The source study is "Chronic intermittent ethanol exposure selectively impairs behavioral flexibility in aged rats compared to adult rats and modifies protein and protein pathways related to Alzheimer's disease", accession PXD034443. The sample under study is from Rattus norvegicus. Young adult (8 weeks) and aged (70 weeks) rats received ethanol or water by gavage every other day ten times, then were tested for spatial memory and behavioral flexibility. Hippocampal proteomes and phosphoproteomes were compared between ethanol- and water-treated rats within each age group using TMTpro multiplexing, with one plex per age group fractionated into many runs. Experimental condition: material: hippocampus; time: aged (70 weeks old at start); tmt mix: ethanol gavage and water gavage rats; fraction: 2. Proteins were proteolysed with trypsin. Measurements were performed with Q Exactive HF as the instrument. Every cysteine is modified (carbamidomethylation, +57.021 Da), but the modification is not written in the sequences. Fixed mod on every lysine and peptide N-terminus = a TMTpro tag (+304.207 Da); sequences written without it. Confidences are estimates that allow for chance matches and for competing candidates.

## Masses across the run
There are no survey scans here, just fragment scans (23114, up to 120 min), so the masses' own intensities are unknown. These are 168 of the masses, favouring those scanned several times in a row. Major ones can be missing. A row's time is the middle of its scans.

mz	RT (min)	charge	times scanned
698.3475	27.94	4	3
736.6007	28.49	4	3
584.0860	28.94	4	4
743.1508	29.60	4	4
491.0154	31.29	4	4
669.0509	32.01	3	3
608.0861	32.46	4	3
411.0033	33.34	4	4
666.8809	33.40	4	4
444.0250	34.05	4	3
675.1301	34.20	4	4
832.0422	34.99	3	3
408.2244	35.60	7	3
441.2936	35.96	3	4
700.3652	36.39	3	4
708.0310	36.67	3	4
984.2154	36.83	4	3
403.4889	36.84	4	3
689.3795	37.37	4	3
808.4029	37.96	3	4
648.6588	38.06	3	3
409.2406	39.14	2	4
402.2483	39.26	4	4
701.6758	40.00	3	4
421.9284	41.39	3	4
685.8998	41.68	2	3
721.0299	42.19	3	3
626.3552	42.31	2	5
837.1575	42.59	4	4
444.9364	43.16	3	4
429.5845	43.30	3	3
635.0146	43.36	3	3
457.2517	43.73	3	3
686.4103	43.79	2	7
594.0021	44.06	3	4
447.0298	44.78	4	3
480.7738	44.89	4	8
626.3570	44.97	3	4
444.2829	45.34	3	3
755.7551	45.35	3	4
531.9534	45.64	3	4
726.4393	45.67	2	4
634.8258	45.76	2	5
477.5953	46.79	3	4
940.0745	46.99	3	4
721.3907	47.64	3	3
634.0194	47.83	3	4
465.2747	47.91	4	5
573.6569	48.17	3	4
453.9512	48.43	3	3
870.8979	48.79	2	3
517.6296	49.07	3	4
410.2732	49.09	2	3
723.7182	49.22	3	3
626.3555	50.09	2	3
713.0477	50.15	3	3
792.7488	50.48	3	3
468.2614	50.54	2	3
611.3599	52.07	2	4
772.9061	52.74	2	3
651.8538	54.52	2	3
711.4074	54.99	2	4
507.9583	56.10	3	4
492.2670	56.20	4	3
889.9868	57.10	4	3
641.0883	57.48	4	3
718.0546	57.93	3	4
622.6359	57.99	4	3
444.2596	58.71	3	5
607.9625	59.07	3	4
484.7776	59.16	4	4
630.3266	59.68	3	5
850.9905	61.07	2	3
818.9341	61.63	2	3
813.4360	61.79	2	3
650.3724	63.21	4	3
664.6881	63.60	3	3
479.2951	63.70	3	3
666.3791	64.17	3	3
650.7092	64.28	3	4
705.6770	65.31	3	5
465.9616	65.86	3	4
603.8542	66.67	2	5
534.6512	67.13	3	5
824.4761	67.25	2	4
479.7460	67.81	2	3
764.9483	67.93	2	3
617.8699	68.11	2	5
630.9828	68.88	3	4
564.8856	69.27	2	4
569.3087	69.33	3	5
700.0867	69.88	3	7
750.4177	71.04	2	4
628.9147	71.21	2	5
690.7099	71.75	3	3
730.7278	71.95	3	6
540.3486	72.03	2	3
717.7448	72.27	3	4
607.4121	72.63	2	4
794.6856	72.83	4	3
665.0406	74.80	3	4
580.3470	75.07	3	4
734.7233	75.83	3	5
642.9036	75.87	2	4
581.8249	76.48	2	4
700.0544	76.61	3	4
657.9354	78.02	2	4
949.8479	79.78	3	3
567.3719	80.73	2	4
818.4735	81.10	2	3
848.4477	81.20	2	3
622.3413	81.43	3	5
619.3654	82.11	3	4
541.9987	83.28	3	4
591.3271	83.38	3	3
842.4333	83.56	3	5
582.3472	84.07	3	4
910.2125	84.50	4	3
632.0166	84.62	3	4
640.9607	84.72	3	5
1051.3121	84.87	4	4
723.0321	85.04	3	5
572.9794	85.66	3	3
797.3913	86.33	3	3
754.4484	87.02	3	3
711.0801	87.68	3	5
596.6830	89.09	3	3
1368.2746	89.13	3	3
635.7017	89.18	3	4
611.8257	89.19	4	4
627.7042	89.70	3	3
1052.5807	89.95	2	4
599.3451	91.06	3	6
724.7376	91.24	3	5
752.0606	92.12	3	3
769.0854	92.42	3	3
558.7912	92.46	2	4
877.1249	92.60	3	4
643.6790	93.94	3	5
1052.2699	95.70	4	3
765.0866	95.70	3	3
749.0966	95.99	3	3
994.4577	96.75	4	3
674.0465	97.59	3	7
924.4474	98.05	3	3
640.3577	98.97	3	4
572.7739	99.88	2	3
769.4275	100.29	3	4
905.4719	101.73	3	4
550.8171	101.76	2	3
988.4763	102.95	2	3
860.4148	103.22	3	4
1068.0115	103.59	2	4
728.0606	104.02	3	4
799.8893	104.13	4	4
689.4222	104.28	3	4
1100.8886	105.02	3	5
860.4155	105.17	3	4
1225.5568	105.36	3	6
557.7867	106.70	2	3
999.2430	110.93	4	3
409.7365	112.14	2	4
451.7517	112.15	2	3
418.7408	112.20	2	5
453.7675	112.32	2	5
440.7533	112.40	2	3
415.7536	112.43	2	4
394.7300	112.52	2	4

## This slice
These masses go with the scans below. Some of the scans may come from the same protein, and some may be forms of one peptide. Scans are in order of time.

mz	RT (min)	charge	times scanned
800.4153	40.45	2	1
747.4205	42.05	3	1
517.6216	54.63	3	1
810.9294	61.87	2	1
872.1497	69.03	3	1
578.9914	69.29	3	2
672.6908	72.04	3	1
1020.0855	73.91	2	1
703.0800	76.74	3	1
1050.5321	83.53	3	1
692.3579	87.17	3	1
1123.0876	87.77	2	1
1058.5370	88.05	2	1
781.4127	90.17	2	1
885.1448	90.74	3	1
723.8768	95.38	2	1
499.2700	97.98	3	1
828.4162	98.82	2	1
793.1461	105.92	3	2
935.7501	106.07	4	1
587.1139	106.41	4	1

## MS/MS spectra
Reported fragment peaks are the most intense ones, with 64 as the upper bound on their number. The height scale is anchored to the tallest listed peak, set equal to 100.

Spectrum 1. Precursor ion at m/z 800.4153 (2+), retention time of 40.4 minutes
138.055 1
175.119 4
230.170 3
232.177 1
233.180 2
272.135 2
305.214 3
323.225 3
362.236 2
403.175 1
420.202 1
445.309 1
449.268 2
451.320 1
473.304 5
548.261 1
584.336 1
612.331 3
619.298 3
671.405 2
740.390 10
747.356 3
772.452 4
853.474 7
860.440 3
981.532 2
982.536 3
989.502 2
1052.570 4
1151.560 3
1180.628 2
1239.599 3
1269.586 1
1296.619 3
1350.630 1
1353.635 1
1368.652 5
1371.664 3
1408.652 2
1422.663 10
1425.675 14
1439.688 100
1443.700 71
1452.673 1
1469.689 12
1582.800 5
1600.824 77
Peptide: GSYQLQAQMNR, good
Annotation:
  175.119 y1
  420.202 y3
  548.261 y4
  619.298 y5
  747.356 y6
  860.440 y7
  1151.560 y9
  362.236 b1
  449.268 b2
  612.331 b3
  740.390 b4
  853.474 b5
  981.532 b6
  1052.570 b7
  1180.628 b8
  272.135 y2-NH3
  403.175 y3-NH3
  584.336 a3
  305.214 cleaved tag

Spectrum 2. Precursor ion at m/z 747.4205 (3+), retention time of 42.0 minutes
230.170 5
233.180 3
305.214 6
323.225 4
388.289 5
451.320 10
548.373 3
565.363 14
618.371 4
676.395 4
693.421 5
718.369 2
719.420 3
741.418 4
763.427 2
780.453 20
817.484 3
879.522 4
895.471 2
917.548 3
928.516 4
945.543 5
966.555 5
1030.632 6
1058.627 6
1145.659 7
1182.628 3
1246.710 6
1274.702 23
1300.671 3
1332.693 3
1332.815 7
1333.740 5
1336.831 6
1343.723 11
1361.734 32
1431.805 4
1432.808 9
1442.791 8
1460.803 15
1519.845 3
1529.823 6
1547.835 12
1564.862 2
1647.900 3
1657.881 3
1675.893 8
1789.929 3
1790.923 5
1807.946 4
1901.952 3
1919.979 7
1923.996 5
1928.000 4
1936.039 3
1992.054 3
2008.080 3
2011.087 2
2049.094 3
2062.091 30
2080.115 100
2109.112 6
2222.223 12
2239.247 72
Peptide: LRENQLSESVSQNK, firm
Annotation:
  451.320 y1
  565.363 y2
  693.421 y3
  780.453 y4
  879.522 y5
  966.555 y6
  1182.628 y8
  817.484 b4
  945.543 b5
  1058.627 b6
  1145.659 b7
  1274.702 b8
  1361.734 b9
  1460.803 b10
  1547.835 b11
  1675.893 b12
  1789.929 b13
  895.471 b13^2
  676.395 y3-NH3
  763.427 y4-NH3
  928.516 b5-NH3
  1343.723 b9-H2O
  1442.791 b10-H2O
  1529.823 b11-H2O
  1657.881 b12-H2O
  917.548 a5
  1030.632 a6
  1246.710 a8
  1333.740 a9
  1432.808 a10
  1519.845 a11
  1647.900 a12
  741.418 prec-H2O^3
  305.214 cleaved tag
  1790.923 b13 M+1

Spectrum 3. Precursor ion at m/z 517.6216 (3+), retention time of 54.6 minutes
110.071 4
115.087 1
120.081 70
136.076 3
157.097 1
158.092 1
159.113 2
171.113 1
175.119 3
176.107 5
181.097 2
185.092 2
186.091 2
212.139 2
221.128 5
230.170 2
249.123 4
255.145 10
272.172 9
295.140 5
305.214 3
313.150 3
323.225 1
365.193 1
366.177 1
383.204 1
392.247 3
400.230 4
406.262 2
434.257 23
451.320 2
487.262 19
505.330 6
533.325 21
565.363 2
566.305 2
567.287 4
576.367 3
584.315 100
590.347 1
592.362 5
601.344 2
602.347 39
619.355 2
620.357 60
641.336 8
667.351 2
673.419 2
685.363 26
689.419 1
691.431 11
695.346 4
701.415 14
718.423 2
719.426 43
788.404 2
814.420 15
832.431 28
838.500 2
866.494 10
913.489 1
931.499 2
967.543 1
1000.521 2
Peptide: EVSVFTPSQPR, firm
Annotation:
  175.119 y1
  272.172 y2
  400.230 y3
  487.262 y4
  584.315 y5
  685.363 y6
  832.431 y7
  931.499 y8
  434.257 b1
  533.325 b2
  620.357 b3
  719.426 b4
  866.494 b5
  967.543 b6
  158.092 y1-NH3
  255.145 y2-NH3
  383.204 y3-NH3
  566.305 y5-H2O
  567.287 y5-NH3
  667.351 y6-H2O
  814.420 y7-H2O
  913.489 y8-H2O
  1000.521 y9-H2O
  602.347 b3-H2O
  701.415 b4-H2O
  406.262 a1
  505.330 a2
  592.362 a3
  691.431 a4
  838.500 a5
  157.097 internal PS-CO
  185.092 internal PS
  221.128 internal FT-CO
  249.123 internal FT
  295.140 internal PSQ-H2O
  313.150 internal PSQ
  120.081 imm F
  305.214 cleaved tag

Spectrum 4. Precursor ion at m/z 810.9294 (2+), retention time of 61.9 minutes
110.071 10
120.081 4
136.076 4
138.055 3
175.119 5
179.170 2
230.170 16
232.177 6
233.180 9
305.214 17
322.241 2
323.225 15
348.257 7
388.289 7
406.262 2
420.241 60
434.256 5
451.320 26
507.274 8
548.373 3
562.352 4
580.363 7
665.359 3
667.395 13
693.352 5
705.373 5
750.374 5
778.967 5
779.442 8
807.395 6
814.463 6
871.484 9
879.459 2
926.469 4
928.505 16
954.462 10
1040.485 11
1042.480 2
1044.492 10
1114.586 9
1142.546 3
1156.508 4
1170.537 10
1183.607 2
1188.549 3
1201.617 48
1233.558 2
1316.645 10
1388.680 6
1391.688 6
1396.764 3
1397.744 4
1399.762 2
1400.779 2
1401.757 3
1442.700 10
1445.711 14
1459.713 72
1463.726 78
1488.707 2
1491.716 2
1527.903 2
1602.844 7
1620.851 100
Peptide: N[Deamidated]SWGGFSEK, firm
Annotation:
  451.320 y1
  580.363 y2
  667.395 y3
  814.463 y4
  871.484 y5
  928.505 y6
  1114.586 y7
  1201.617 y8
  420.241 b1
  507.274 b2
  693.352 b3
  750.374 b4
  807.395 b5
  954.462 b6
  1170.537 b8
  562.352 y2-H2O
  1183.607 y8-H2O
  665.359 a3
  926.469 a6
  1142.546 a8
  1620.851 prec
  120.081 imm F
  305.214 cleaved tag

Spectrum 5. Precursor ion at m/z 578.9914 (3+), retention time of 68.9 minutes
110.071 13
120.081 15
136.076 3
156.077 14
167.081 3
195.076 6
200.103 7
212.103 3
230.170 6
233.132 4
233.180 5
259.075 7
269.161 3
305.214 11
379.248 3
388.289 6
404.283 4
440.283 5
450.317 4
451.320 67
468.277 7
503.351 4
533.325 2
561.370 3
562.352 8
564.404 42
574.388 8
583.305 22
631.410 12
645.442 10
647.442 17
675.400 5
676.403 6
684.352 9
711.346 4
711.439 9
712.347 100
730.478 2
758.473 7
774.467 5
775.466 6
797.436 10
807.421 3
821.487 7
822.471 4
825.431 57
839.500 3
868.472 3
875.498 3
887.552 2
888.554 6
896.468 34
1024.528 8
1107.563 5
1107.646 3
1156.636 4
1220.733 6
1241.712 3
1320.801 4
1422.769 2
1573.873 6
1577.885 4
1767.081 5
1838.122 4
Peptide: YDELAQM[Oxidation]LK, firm
Annotation:
  451.320 y1
  564.404 y2
  711.439 y3
  839.500 y4
  468.277 b1
  583.305 b2
  712.347 b3
  825.431 b4
  896.468 b5
  1024.528 b6
  647.442 y3-CH4SO
  821.487 y4-H2O
  822.471 y4-NH3
  807.421 b4-H2O
  1107.563 b7-CH4SO
  440.283 a1
  684.352 a3
  797.436 a4
  868.472 a5
  200.103 internal AQ
  136.076 imm Y
  305.214 cleaved tag

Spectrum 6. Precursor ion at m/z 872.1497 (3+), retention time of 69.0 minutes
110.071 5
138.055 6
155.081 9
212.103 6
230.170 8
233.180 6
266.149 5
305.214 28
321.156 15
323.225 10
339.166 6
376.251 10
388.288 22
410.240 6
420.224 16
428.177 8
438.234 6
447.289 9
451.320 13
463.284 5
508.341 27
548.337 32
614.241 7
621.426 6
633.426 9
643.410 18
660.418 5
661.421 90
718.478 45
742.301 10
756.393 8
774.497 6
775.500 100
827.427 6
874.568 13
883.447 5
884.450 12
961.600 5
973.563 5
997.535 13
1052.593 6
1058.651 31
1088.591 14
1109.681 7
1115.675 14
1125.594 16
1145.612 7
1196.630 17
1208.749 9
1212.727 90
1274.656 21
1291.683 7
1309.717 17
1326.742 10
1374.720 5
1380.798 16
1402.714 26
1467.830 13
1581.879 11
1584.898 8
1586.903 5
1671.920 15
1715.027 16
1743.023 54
Peptide: AATLPNTDGEQPGPSVGPLGK, firm
Annotation:
  451.320 y1
  508.341 y2
  621.426 y3
  718.478 y4
  775.500 y5
  874.568 y6
  961.600 y7
  1058.651 y8
  1115.675 y9
  1212.727 y10
  376.251 b1
  447.289 b2
  548.337 b3
  661.421 b4
  973.563 b7
  1088.591 b8
  1145.612 b9
  1274.656 b10
  1402.714 b11
  643.410 b4-H2O
  633.426 a4
  1374.720 a11
  155.081 internal PG
  212.103 internal PN
  339.166 internal PGPS
  428.177 internal PNTD
  438.234 internal PGPSV
  614.241 internal PNTDGE
  305.214 cleaved tag

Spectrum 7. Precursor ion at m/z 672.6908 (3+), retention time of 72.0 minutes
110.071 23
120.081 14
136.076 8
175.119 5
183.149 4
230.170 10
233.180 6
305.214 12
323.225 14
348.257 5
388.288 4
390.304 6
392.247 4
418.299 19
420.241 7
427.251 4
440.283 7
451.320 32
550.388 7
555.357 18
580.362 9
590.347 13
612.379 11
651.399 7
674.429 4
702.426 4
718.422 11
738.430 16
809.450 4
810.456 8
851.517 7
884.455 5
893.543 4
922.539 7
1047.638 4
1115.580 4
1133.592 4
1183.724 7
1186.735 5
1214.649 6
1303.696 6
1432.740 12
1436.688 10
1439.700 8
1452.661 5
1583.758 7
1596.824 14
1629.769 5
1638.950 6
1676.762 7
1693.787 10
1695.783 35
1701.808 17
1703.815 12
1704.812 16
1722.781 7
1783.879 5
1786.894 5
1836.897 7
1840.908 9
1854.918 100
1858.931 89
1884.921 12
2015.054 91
Peptide: none found

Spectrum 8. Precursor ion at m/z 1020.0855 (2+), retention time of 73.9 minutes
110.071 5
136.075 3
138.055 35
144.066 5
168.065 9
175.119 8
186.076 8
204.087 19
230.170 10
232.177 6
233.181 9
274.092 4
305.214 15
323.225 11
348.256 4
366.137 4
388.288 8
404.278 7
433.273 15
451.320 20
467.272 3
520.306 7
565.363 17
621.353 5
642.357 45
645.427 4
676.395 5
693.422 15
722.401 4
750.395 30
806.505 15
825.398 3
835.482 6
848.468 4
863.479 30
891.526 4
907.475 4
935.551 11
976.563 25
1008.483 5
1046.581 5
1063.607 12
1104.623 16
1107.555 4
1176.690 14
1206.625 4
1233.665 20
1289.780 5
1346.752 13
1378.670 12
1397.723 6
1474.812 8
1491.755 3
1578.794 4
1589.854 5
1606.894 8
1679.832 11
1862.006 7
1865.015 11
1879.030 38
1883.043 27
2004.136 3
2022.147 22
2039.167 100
Peptide: QSTEILQELQNK, firm
Annotation:
  451.320 y1
  565.363 y2
  693.422 y3
  806.505 y4
  935.551 y5
  1063.607 y6
  1176.690 y7
  1289.780 y8
  1606.894 y11
  433.273 b1
  520.306 b2
  621.353 b3
  750.395 b4
  863.479 b5
  976.563 b6
  1104.623 b7
  1233.665 b8
  1346.752 b9
  1474.812 b10
  676.395 y3-NH3
  1046.581 y6-NH3
  722.401 a4
  835.482 a5
  2039.167 prec
  305.214 cleaved tag

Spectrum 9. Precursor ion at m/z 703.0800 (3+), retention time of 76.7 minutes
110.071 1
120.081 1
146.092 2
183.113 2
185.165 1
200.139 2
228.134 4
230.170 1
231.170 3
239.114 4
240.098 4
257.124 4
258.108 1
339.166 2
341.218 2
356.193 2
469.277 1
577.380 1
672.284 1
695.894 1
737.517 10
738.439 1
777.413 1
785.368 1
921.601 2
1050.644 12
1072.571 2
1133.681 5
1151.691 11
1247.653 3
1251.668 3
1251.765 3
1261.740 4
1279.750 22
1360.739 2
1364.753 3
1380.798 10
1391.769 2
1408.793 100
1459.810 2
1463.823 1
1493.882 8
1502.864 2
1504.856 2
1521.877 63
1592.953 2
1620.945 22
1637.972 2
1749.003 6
Peptide: KPSETQELVQQVL, firm
Annotation:
  231.170 y2
  737.517 b1
  921.601 b3
  1050.644 b4
  1151.691 b5
  1279.750 b6
  1408.793 b7
  1521.877 b8
  1620.945 b9
  1749.003 b10
  341.218 y3-H2O
  469.277 y4-H2O
  1133.681 b5-H2O
  1261.740 b6-H2O
  1391.769 b7-NH3
  695.894 b7-H2O^2
  1504.856 b8-NH3
  1380.798 a7
  1493.882 a8
  1592.953 a9
  200.139 internal VQ-CO
  228.134 internal VQ
  240.098 internal QE-H2O
  257.124 internal QQ
  258.108 internal QE
  356.193 internal VQQ
  672.284 internal PSETQE

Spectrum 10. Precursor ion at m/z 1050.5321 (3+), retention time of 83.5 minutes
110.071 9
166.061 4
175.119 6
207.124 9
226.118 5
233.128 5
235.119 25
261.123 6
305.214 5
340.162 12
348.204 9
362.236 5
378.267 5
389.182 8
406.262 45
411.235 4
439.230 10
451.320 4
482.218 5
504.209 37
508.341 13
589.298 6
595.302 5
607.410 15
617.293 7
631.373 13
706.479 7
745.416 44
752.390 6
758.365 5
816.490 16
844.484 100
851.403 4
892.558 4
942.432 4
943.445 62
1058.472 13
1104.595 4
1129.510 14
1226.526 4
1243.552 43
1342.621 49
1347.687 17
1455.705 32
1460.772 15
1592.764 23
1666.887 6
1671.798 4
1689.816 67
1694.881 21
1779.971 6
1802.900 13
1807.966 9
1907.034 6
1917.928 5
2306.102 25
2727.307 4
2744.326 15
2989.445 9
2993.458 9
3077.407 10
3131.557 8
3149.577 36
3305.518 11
Peptide: TPQNVPYQDLPHLVNADGQYLFCR, firm
Annotation:
  175.119 y1
  482.218 y3
  595.302 y4
  758.365 y5
  943.445 y7
  1058.472 y8
  1129.510 y9
  1243.552 y10
  1342.621 y11
  1455.705 y12
  1592.764 y13
  1689.816 y14
  1802.900 y15
  1917.928 y16
  2306.102 y19
  2744.326 y23
  406.262 b1
  631.373 b3
  745.416 b4
  844.484 b5
  1104.595 b7
  1347.687 b9
  1460.772 b10
  1694.881 b12
  1807.966 b13
  1907.034 b14
  1226.526 y10-NH3
  1671.798 y14-H2O
  2727.307 y23-NH3
  378.267 a1
  816.490 a5
  1666.887 a12
  1779.971 a13
  3149.577 prec
  207.124 internal PH-CO
  226.118 internal PQ
  233.128 internal PY-CO
  235.119 internal PH
  261.123 internal PY
  340.162 internal PQN
  348.204 internal LPH
  389.182 internal PYQ
  439.230 internal PQNV
  504.209 internal PYQD
  617.293 internal PYQDL
  110.071 imm H
  305.214 cleaved tag

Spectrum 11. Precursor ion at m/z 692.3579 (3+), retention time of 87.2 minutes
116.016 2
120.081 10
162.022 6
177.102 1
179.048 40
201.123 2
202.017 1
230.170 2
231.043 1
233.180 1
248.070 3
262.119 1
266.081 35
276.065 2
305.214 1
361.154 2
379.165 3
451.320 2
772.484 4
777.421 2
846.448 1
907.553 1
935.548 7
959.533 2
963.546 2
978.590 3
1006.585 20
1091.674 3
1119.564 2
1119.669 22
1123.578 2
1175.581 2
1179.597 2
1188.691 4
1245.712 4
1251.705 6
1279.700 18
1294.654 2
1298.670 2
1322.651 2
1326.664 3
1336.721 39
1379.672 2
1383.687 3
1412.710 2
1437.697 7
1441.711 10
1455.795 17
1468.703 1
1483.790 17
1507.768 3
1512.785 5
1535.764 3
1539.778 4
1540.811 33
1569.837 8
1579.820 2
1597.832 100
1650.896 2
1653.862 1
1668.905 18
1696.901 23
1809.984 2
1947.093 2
Peptide: not identified

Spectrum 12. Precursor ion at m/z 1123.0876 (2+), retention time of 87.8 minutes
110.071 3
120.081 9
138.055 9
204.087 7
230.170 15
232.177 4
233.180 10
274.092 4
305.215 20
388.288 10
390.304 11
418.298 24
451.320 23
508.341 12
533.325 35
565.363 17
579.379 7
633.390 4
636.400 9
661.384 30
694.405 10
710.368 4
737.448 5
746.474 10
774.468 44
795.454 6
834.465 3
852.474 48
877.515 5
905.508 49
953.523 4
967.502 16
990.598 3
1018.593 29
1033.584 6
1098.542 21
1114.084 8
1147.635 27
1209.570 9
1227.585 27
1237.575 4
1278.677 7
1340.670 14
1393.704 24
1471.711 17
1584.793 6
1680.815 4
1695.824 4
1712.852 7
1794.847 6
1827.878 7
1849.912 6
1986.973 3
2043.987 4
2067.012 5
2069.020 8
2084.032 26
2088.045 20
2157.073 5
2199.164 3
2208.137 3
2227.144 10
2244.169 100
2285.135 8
Peptide: IDQLMIEMDGTENK, firm
Annotation:
  451.320 y1
  565.363 y2
  694.405 y3
  795.454 y4
  852.474 y5
  967.502 y6
  1098.542 y7
  1227.585 y8
  1340.670 y9
  1471.711 y10
  1584.793 y11
  1712.852 y12
  1827.878 y13
  418.298 b1
  533.325 b2
  661.384 b3
  774.468 b4
  905.508 b5
  1018.593 b6
  1147.635 b7
  1278.677 b8
  1393.704 b9
  1680.815 b12
  1794.847 b13
  834.465 y5-H2O
  1209.570 y8-H2O
  1695.824 y12-NH3
  390.304 a1
  633.390 a3
  746.474 a4
  877.515 a5
  990.598 a6
  1114.084 prec-H2O^2
  305.215 cleaved tag

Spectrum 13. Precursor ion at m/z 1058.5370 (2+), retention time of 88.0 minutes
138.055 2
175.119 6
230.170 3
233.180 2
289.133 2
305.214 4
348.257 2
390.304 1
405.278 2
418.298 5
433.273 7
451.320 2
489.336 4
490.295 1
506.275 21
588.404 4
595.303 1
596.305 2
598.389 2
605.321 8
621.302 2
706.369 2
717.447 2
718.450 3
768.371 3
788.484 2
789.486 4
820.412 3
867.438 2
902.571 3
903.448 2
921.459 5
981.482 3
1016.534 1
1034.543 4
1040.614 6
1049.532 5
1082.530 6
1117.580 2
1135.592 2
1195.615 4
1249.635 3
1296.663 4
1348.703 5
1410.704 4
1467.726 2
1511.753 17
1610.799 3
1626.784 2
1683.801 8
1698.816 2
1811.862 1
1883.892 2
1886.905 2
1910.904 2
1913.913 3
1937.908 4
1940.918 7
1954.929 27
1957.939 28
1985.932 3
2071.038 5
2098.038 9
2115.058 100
Peptide: QGDTNTITNVFDTVMR, firm
Annotation:
  175.119 y1
  506.275 y4
  621.302 y5
  768.371 y6
  867.438 y7
  981.482 y8
  1082.530 y9
  1195.615 y10
  1296.663 y11
  1410.704 y12
  1511.753 y13
  1626.784 y14
  1683.801 y15
  433.273 b1
  490.295 b2
  605.321 b3
  706.369 b4
  820.412 b5
  921.459 b6
  1034.543 b7
  1135.592 b8
  1249.635 b9
  1348.703 b10
  1610.799 b12
  289.133 y2-NH3
  903.448 b6-H2O
  1016.534 b7-H2O
  1117.580 b8-H2O
  405.278 a1
  1049.532 prec-H2O^2
  305.214 cleaved tag

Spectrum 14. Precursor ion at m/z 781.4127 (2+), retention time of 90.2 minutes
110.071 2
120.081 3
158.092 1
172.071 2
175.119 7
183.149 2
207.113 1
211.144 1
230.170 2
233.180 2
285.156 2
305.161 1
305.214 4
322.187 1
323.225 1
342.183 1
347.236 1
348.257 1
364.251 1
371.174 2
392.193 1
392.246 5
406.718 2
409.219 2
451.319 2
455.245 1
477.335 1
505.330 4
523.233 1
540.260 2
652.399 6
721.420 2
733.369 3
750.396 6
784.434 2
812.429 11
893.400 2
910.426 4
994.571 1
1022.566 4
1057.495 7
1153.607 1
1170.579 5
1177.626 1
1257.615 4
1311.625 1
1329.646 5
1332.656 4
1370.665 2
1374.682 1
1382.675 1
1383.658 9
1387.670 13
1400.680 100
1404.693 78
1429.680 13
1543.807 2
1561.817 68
Peptide: SIFCPLMSFR, firm
Annotation:
  175.119 y1
  322.187 y2
  409.219 y3
  540.260 y4
  750.396 y6
  910.426 y7
  1057.495 y8
  1170.579 y9
  392.246 b1
  505.330 b2
  652.399 b3
  812.429 b4
  1022.566 b6
  1153.607 b7
  158.092 y1-NH3
  305.161 y2-NH3
  392.193 y3-NH3
  523.233 y4-NH3
  733.369 y6-NH3
  893.400 y7-NH3
  364.251 a1
  477.335 a2
  784.434 a4
  994.571 a6
  1561.817 prec
  120.081 imm F
  305.214 cleaved tag

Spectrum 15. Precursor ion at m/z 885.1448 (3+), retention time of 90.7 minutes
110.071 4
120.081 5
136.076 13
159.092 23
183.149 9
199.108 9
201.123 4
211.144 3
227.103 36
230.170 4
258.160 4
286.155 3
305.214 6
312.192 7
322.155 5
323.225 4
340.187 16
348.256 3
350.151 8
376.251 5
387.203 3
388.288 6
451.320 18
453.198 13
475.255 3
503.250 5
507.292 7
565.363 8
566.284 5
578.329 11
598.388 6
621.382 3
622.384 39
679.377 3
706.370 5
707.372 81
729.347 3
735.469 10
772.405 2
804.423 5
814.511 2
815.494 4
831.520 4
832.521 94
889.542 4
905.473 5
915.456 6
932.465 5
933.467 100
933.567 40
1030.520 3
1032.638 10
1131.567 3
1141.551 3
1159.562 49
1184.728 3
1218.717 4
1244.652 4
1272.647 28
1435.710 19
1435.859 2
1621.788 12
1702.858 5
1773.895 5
Peptide: AMAEPEPEIYWVTPIGNK, firm
Annotation:
  451.320 y1
  565.363 y2
  622.384 y3
  735.469 y4
  832.521 y5
  933.567 y6
  1032.638 y7
  1218.717 y8
  376.251 b1
  507.292 b2
  578.329 b3
  707.372 b4
  804.423 b5
  933.467 b6
  1030.520 b7
  1159.562 b8
  1272.647 b9
  1435.710 b10
  1621.788 b11
  815.494 y5-NH3
  915.456 b6-H2O
  1141.551 b8-H2O
  1702.858 b12-H2O
  348.256 a1
  679.377 a4
  905.473 a6
  1131.567 a8
  1244.652 a9
  183.149 internal PI-CO
  199.108 internal TP
  201.123 internal VT
  211.144 internal PI
  227.103 internal EP
  258.160 internal WV-CO
  286.155 internal WV
  312.192 internal TPI
  322.155 internal YW-CO
  340.187 internal PEI
  350.151 internal YW
  387.203 internal WVT
  453.198 internal EPEP
  503.250 internal PEIY
  566.284 internal PEPEI
  729.347 internal PEPEIY
  136.076 imm Y
  159.092 imm W
  305.214 cleaved tag

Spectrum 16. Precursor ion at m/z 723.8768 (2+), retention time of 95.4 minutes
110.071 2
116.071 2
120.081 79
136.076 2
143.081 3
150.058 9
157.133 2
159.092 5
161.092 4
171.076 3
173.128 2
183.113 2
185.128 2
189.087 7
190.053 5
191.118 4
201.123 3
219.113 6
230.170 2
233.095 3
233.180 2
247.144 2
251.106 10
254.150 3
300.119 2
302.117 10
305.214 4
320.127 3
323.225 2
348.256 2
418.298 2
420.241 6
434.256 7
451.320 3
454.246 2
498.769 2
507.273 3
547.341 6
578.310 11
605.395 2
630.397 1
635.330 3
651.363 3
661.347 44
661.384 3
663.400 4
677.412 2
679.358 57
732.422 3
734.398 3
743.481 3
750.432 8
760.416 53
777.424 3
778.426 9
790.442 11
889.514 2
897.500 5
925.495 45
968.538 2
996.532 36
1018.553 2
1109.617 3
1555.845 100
Peptide: DSATVFALSTM, firm
Annotation:
  150.058 y1
  251.106 y2
  420.241 b1
  507.273 b2
  578.310 b3
  679.358 b4
  778.426 b5
  925.495 b6
  996.532 b7
  1109.617 b8
  233.095 y2-H2O
  320.127 y3-H2O
  661.347 b4-H2O
  760.416 b5-H2O
  651.363 a4
  750.432 a5
  897.500 a6
  968.538 a7
  157.133 internal AL-CO
  161.092 internal ST-CO
  171.076 internal ST-H2O
  173.128 internal TV-CO
  183.113 internal TV-H2O
  185.128 internal AL
  189.087 internal ST
  191.118 internal FA-CO
  201.123 internal TV
  219.113 internal FA
  247.144 internal VF
  120.081 imm F
  305.214 cleaved tag

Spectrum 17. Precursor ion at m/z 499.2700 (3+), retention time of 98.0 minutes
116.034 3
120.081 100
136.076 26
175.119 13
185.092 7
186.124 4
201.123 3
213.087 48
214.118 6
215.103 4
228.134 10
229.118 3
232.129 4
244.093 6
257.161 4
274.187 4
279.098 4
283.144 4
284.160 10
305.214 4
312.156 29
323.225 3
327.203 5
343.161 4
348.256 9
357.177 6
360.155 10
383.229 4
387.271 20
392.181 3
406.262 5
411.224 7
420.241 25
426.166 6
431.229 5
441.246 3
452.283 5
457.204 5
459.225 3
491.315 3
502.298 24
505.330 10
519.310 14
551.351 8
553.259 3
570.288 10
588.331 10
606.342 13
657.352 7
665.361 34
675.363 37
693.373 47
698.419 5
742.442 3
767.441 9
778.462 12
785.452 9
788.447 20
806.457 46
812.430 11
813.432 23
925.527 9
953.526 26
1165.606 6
Peptide: DVSSLFPDVVN, firm
Annotation:
  232.129 y2
  420.241 b1
  519.310 b2
  606.342 b3
  693.373 b4
  806.457 b5
  953.526 b6
  1165.606 b8
  116.034 y1-NH3
  214.118 y2-H2O
  215.103 y2-NH3
  588.331 b3-H2O
  675.363 b4-H2O
  788.447 b5-H2O
  491.315 a2
  778.462 a5
  925.527 a6
  185.092 internal PD-CO
  201.123 internal SL
  213.087 internal PD
  312.156 internal PDV
  360.155 internal FPD
  411.224 internal PDVV
  459.225 internal FPDV
  120.081 imm F
  305.214 cleaved tag

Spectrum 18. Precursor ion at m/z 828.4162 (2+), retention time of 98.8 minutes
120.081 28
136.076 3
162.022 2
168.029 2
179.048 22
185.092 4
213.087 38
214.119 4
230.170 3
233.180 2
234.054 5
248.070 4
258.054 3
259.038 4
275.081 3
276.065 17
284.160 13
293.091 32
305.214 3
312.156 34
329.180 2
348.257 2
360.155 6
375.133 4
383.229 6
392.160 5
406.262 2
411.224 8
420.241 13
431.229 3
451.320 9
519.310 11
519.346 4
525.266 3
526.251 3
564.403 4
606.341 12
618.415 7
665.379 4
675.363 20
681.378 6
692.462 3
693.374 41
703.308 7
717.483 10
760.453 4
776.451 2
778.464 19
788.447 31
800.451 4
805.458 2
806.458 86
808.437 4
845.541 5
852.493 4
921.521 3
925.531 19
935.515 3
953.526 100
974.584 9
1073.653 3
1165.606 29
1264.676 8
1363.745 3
Relative to scan 17, the neutral mass is about 160.03 Da heavier. Shared peaks include that scan's b1, b2, b3, b4, b5, b6 and b8. Shifted by that mass: that scan's y2 to 392.160 (y3 here).
Peptide: DVSSLFPDVVNC, firm
Annotation:
  179.048 y1
  293.091 y2
  392.160 y3
  703.308 y6
  420.241 b1
  519.310 b2
  606.341 b3
  693.374 b4
  806.458 b5
  953.526 b6
  1165.606 b8
  1264.676 b9
  1363.745 b10
  275.081 y2-H2O
  276.065 y2-NH3
  375.133 y3-NH3
  675.363 b4-H2O
  788.447 b5-H2O
  935.515 b6-H2O
  665.379 a4
  778.464 a5
  925.531 a6
  185.092 internal PD-CO
  213.087 internal PD
  214.119 internal VN
  312.156 internal PDV
  360.155 internal FPD
  411.224 internal PDVV
  525.266 internal PDVVN
  120.081 imm F
  305.214 cleaved tag

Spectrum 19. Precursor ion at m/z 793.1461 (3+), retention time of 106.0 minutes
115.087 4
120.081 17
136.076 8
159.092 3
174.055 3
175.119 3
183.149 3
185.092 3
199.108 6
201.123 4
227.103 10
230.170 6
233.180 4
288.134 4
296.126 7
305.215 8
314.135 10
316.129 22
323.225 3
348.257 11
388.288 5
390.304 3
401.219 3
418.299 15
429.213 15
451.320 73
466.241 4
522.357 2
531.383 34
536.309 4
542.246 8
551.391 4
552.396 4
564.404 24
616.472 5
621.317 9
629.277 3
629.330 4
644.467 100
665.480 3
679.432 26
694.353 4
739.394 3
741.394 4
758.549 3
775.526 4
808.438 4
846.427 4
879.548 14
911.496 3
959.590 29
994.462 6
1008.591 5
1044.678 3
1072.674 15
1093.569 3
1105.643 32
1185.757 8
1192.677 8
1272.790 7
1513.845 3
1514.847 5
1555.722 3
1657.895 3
Peptide: ILIPW[Dioxidation]LLSPESLDIK, good
Annotation:
  451.320 y1
  564.404 y2
  679.432 y3
  879.548 y5
  1008.591 y6
  1105.643 y7
  1192.677 y8
  418.299 b1
  531.383 b2
  644.467 b3
  959.590 b5
  1072.674 b6
  1185.757 b7
  1272.790 b8
  390.304 a1
  616.472 a3
  1044.678 a6
  185.092 internal SP
  199.108 internal PE-CO
  201.123 internal LS
  227.103 internal PE
  288.134 internal PW[Dioxidation]-CO
  296.126 internal SPE-H2O
  314.135 internal SPE
  316.129 internal PW[Dioxidation]
  429.213 internal IPW[Dioxidation]
  542.246 internal PESLD
  629.330 internal PW[Dioxidation]LLS
  159.092 imm W
  305.215 cleaved tag

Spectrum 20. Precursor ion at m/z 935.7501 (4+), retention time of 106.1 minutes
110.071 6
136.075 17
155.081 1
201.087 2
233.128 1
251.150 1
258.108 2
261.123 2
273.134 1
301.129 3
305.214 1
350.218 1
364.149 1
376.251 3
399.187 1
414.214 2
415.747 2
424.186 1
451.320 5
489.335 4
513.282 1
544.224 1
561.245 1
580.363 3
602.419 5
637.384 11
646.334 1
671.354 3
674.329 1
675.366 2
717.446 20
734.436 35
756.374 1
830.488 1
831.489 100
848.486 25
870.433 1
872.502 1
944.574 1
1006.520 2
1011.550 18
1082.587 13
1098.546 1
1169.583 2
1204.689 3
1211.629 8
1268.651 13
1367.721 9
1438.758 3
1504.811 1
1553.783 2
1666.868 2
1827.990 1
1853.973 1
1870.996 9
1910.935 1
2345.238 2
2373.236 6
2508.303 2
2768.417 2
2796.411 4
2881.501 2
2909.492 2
Peptide: ALIDMYAEGVADLDEIVLHYPYIPPGEK, firm
Annotation:
  451.320 y1
  580.363 y2
  637.384 y3
  734.436 y4
  831.489 y5
  944.574 y6
  1204.689 y8
  1504.811 y10
  376.251 b1
  489.335 b2
  602.419 b3
  717.446 b4
  848.486 b5
  1011.550 b6
  1082.587 b7
  1211.629 b8
  1268.651 b9
  1367.721 b10
  1438.758 b11
  1553.783 b12
  1666.868 b13
  1910.935 b15
  2373.236 b19
  2796.411 b22
  2909.492 b23
  2345.238 a19
  2768.417 a22
  2881.501 a23
  155.081 internal PG
  201.087 internal AE
  233.128 internal YP-CO
  251.150 internal LH
  258.108 internal AEG
  261.123 internal YP
  273.134 internal HY-CO
  301.129 internal HY
  350.218 internal VLH
  364.149 internal YAE
  414.214 internal LHY
  424.186 internal YPY
  513.282 internal VLHY
  561.245 internal HYPY
  110.071 imm H
  136.075 imm Y
  305.214 cleaved tag

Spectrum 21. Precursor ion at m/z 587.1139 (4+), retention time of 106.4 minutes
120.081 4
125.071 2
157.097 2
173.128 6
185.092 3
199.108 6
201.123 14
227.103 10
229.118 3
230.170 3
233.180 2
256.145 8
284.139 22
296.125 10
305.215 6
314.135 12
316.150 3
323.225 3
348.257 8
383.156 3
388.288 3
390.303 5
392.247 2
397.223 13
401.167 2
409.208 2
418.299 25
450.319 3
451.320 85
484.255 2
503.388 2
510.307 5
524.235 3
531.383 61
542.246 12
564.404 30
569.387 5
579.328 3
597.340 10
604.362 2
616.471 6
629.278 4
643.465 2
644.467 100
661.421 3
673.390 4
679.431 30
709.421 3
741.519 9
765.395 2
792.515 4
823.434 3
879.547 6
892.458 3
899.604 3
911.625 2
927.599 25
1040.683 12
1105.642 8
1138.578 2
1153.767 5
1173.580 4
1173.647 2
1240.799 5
Against scan 19, this peptide measures about 31.99 Da lighter. Shared peaks include scan 19's b1, b2, b3, y1, y2, y3, y5 and y7. Shifted by that mass: scan 19's b5 to 927.599, b6 to 1040.683, b7 to 1153.767, b8 to 1240.799.
Peptide: ILIPWLLSPESLDIK, firm
Annotation:
  451.320 y1
  564.404 y2
  679.431 y3
  792.515 y4
  879.547 y5
  1105.642 y7
  418.299 b1
  531.383 b2
  644.467 b3
  741.519 b4
  927.599 b5
  1040.683 b6
  1153.767 b7
  1240.799 b8
  661.421 y3-H2O
  390.303 a1
  503.388 a2
  616.471 a3
  899.604 a5
  157.097 internal SP-CO
  173.128 internal LS-CO
  185.092 internal SP
  199.108 internal PE-CO
  201.123 internal LS
  227.103 internal PE
  229.118 internal LD
  256.145 internal PW-CO
  284.139 internal PW
  296.125 internal SPE-H2O
  314.135 internal SPE
  316.150 internal SLD
  397.223 internal IPW
  401.167 internal SPES
  510.307 internal LIPW
  542.246 internal PESLD
  597.340 internal PWLLS
  305.215 cleaved tag

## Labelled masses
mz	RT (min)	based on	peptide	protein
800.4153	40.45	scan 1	GSYQLQAQMNR	Wdr13
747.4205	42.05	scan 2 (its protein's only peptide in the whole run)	LRENQLSESVSQNK	Rundc3b (rests on one peptide)
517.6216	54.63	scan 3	EVSVFTPSQPR	Pitpnm2
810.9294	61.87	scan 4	N[Deamidated]SWGGFSEK	Atl1
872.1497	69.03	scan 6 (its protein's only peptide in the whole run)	AATLPNTDGEQPGPSVGPLGK	Nitric oxide synthase-interacting protein (A6JAW5) (rests on one peptide)
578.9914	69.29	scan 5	YDELAQM[Oxidation]LK	Mgll
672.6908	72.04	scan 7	unknown	-
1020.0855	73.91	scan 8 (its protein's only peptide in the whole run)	QSTEILQELQNK	Sh3gl3 (rests on one peptide)
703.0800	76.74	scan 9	KPSETQELVQQVL	Ap2b1
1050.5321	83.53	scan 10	TPQNVPYQDLPHLVNADGQYLFCR	Mgll
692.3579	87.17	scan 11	unknown	-
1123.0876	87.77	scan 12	IDQLMIEMDGTENK	Eno1
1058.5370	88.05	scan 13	QGDTNTITNVFDTVMR	Pitpnm2
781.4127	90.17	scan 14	SIFCPLMSFR	Wdr13
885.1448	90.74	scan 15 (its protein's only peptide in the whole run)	AMAEPEPEIYWVTPIGNK	Lrrn1 (rests on one peptide)
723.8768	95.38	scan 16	DSATVFALSTM	Atl1
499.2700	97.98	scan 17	DVSSLFPDVVN	Ap2b1
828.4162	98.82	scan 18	DVSSLFPDVVNC	Ap2b1
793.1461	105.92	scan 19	ILIPW[Dioxidation]LLSPESLDIK	Atl1
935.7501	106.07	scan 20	ALIDMYAEGVADLDEIVLHYPYIPPGEK	Gsta3
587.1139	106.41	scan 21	ILIPWLLSPESLDIK	Atl1

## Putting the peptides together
- Scans 1 and 14: 2 peptides of WD repeat domain 13 (Wdr13, G3V6Q3). These scans cover residues 115-125 and 410-419 of its 485 residues.
- Scans 3 and 13: 2 peptides of Phosphatidylinositol transfer protein, membrane-associated 2 (Pitpnm2, A0A8I6AUE0). These scans cover residues 443-458 and 1012-1022 of its 1385 residues.
- Scans 4, 16, 19 and 21: 3 peptides of Atlastin-1 (Atl1, Q6PST4). These scans cover residues 9-17, 159-169 and 299-313 of its 558 residues.
- Scans 5 and 10: 2 peptides of Monoglyceride lipase (Mgll, Q8R431). These scans cover residues 10-33 and 58-66 of its 303 residues.
- Scans 9, 17 and 18: 3 peptides of AP-2 complex subunit beta (Ap2b1, P62944). These scans cover residues 46-57 and 495-507 of its 937 residues.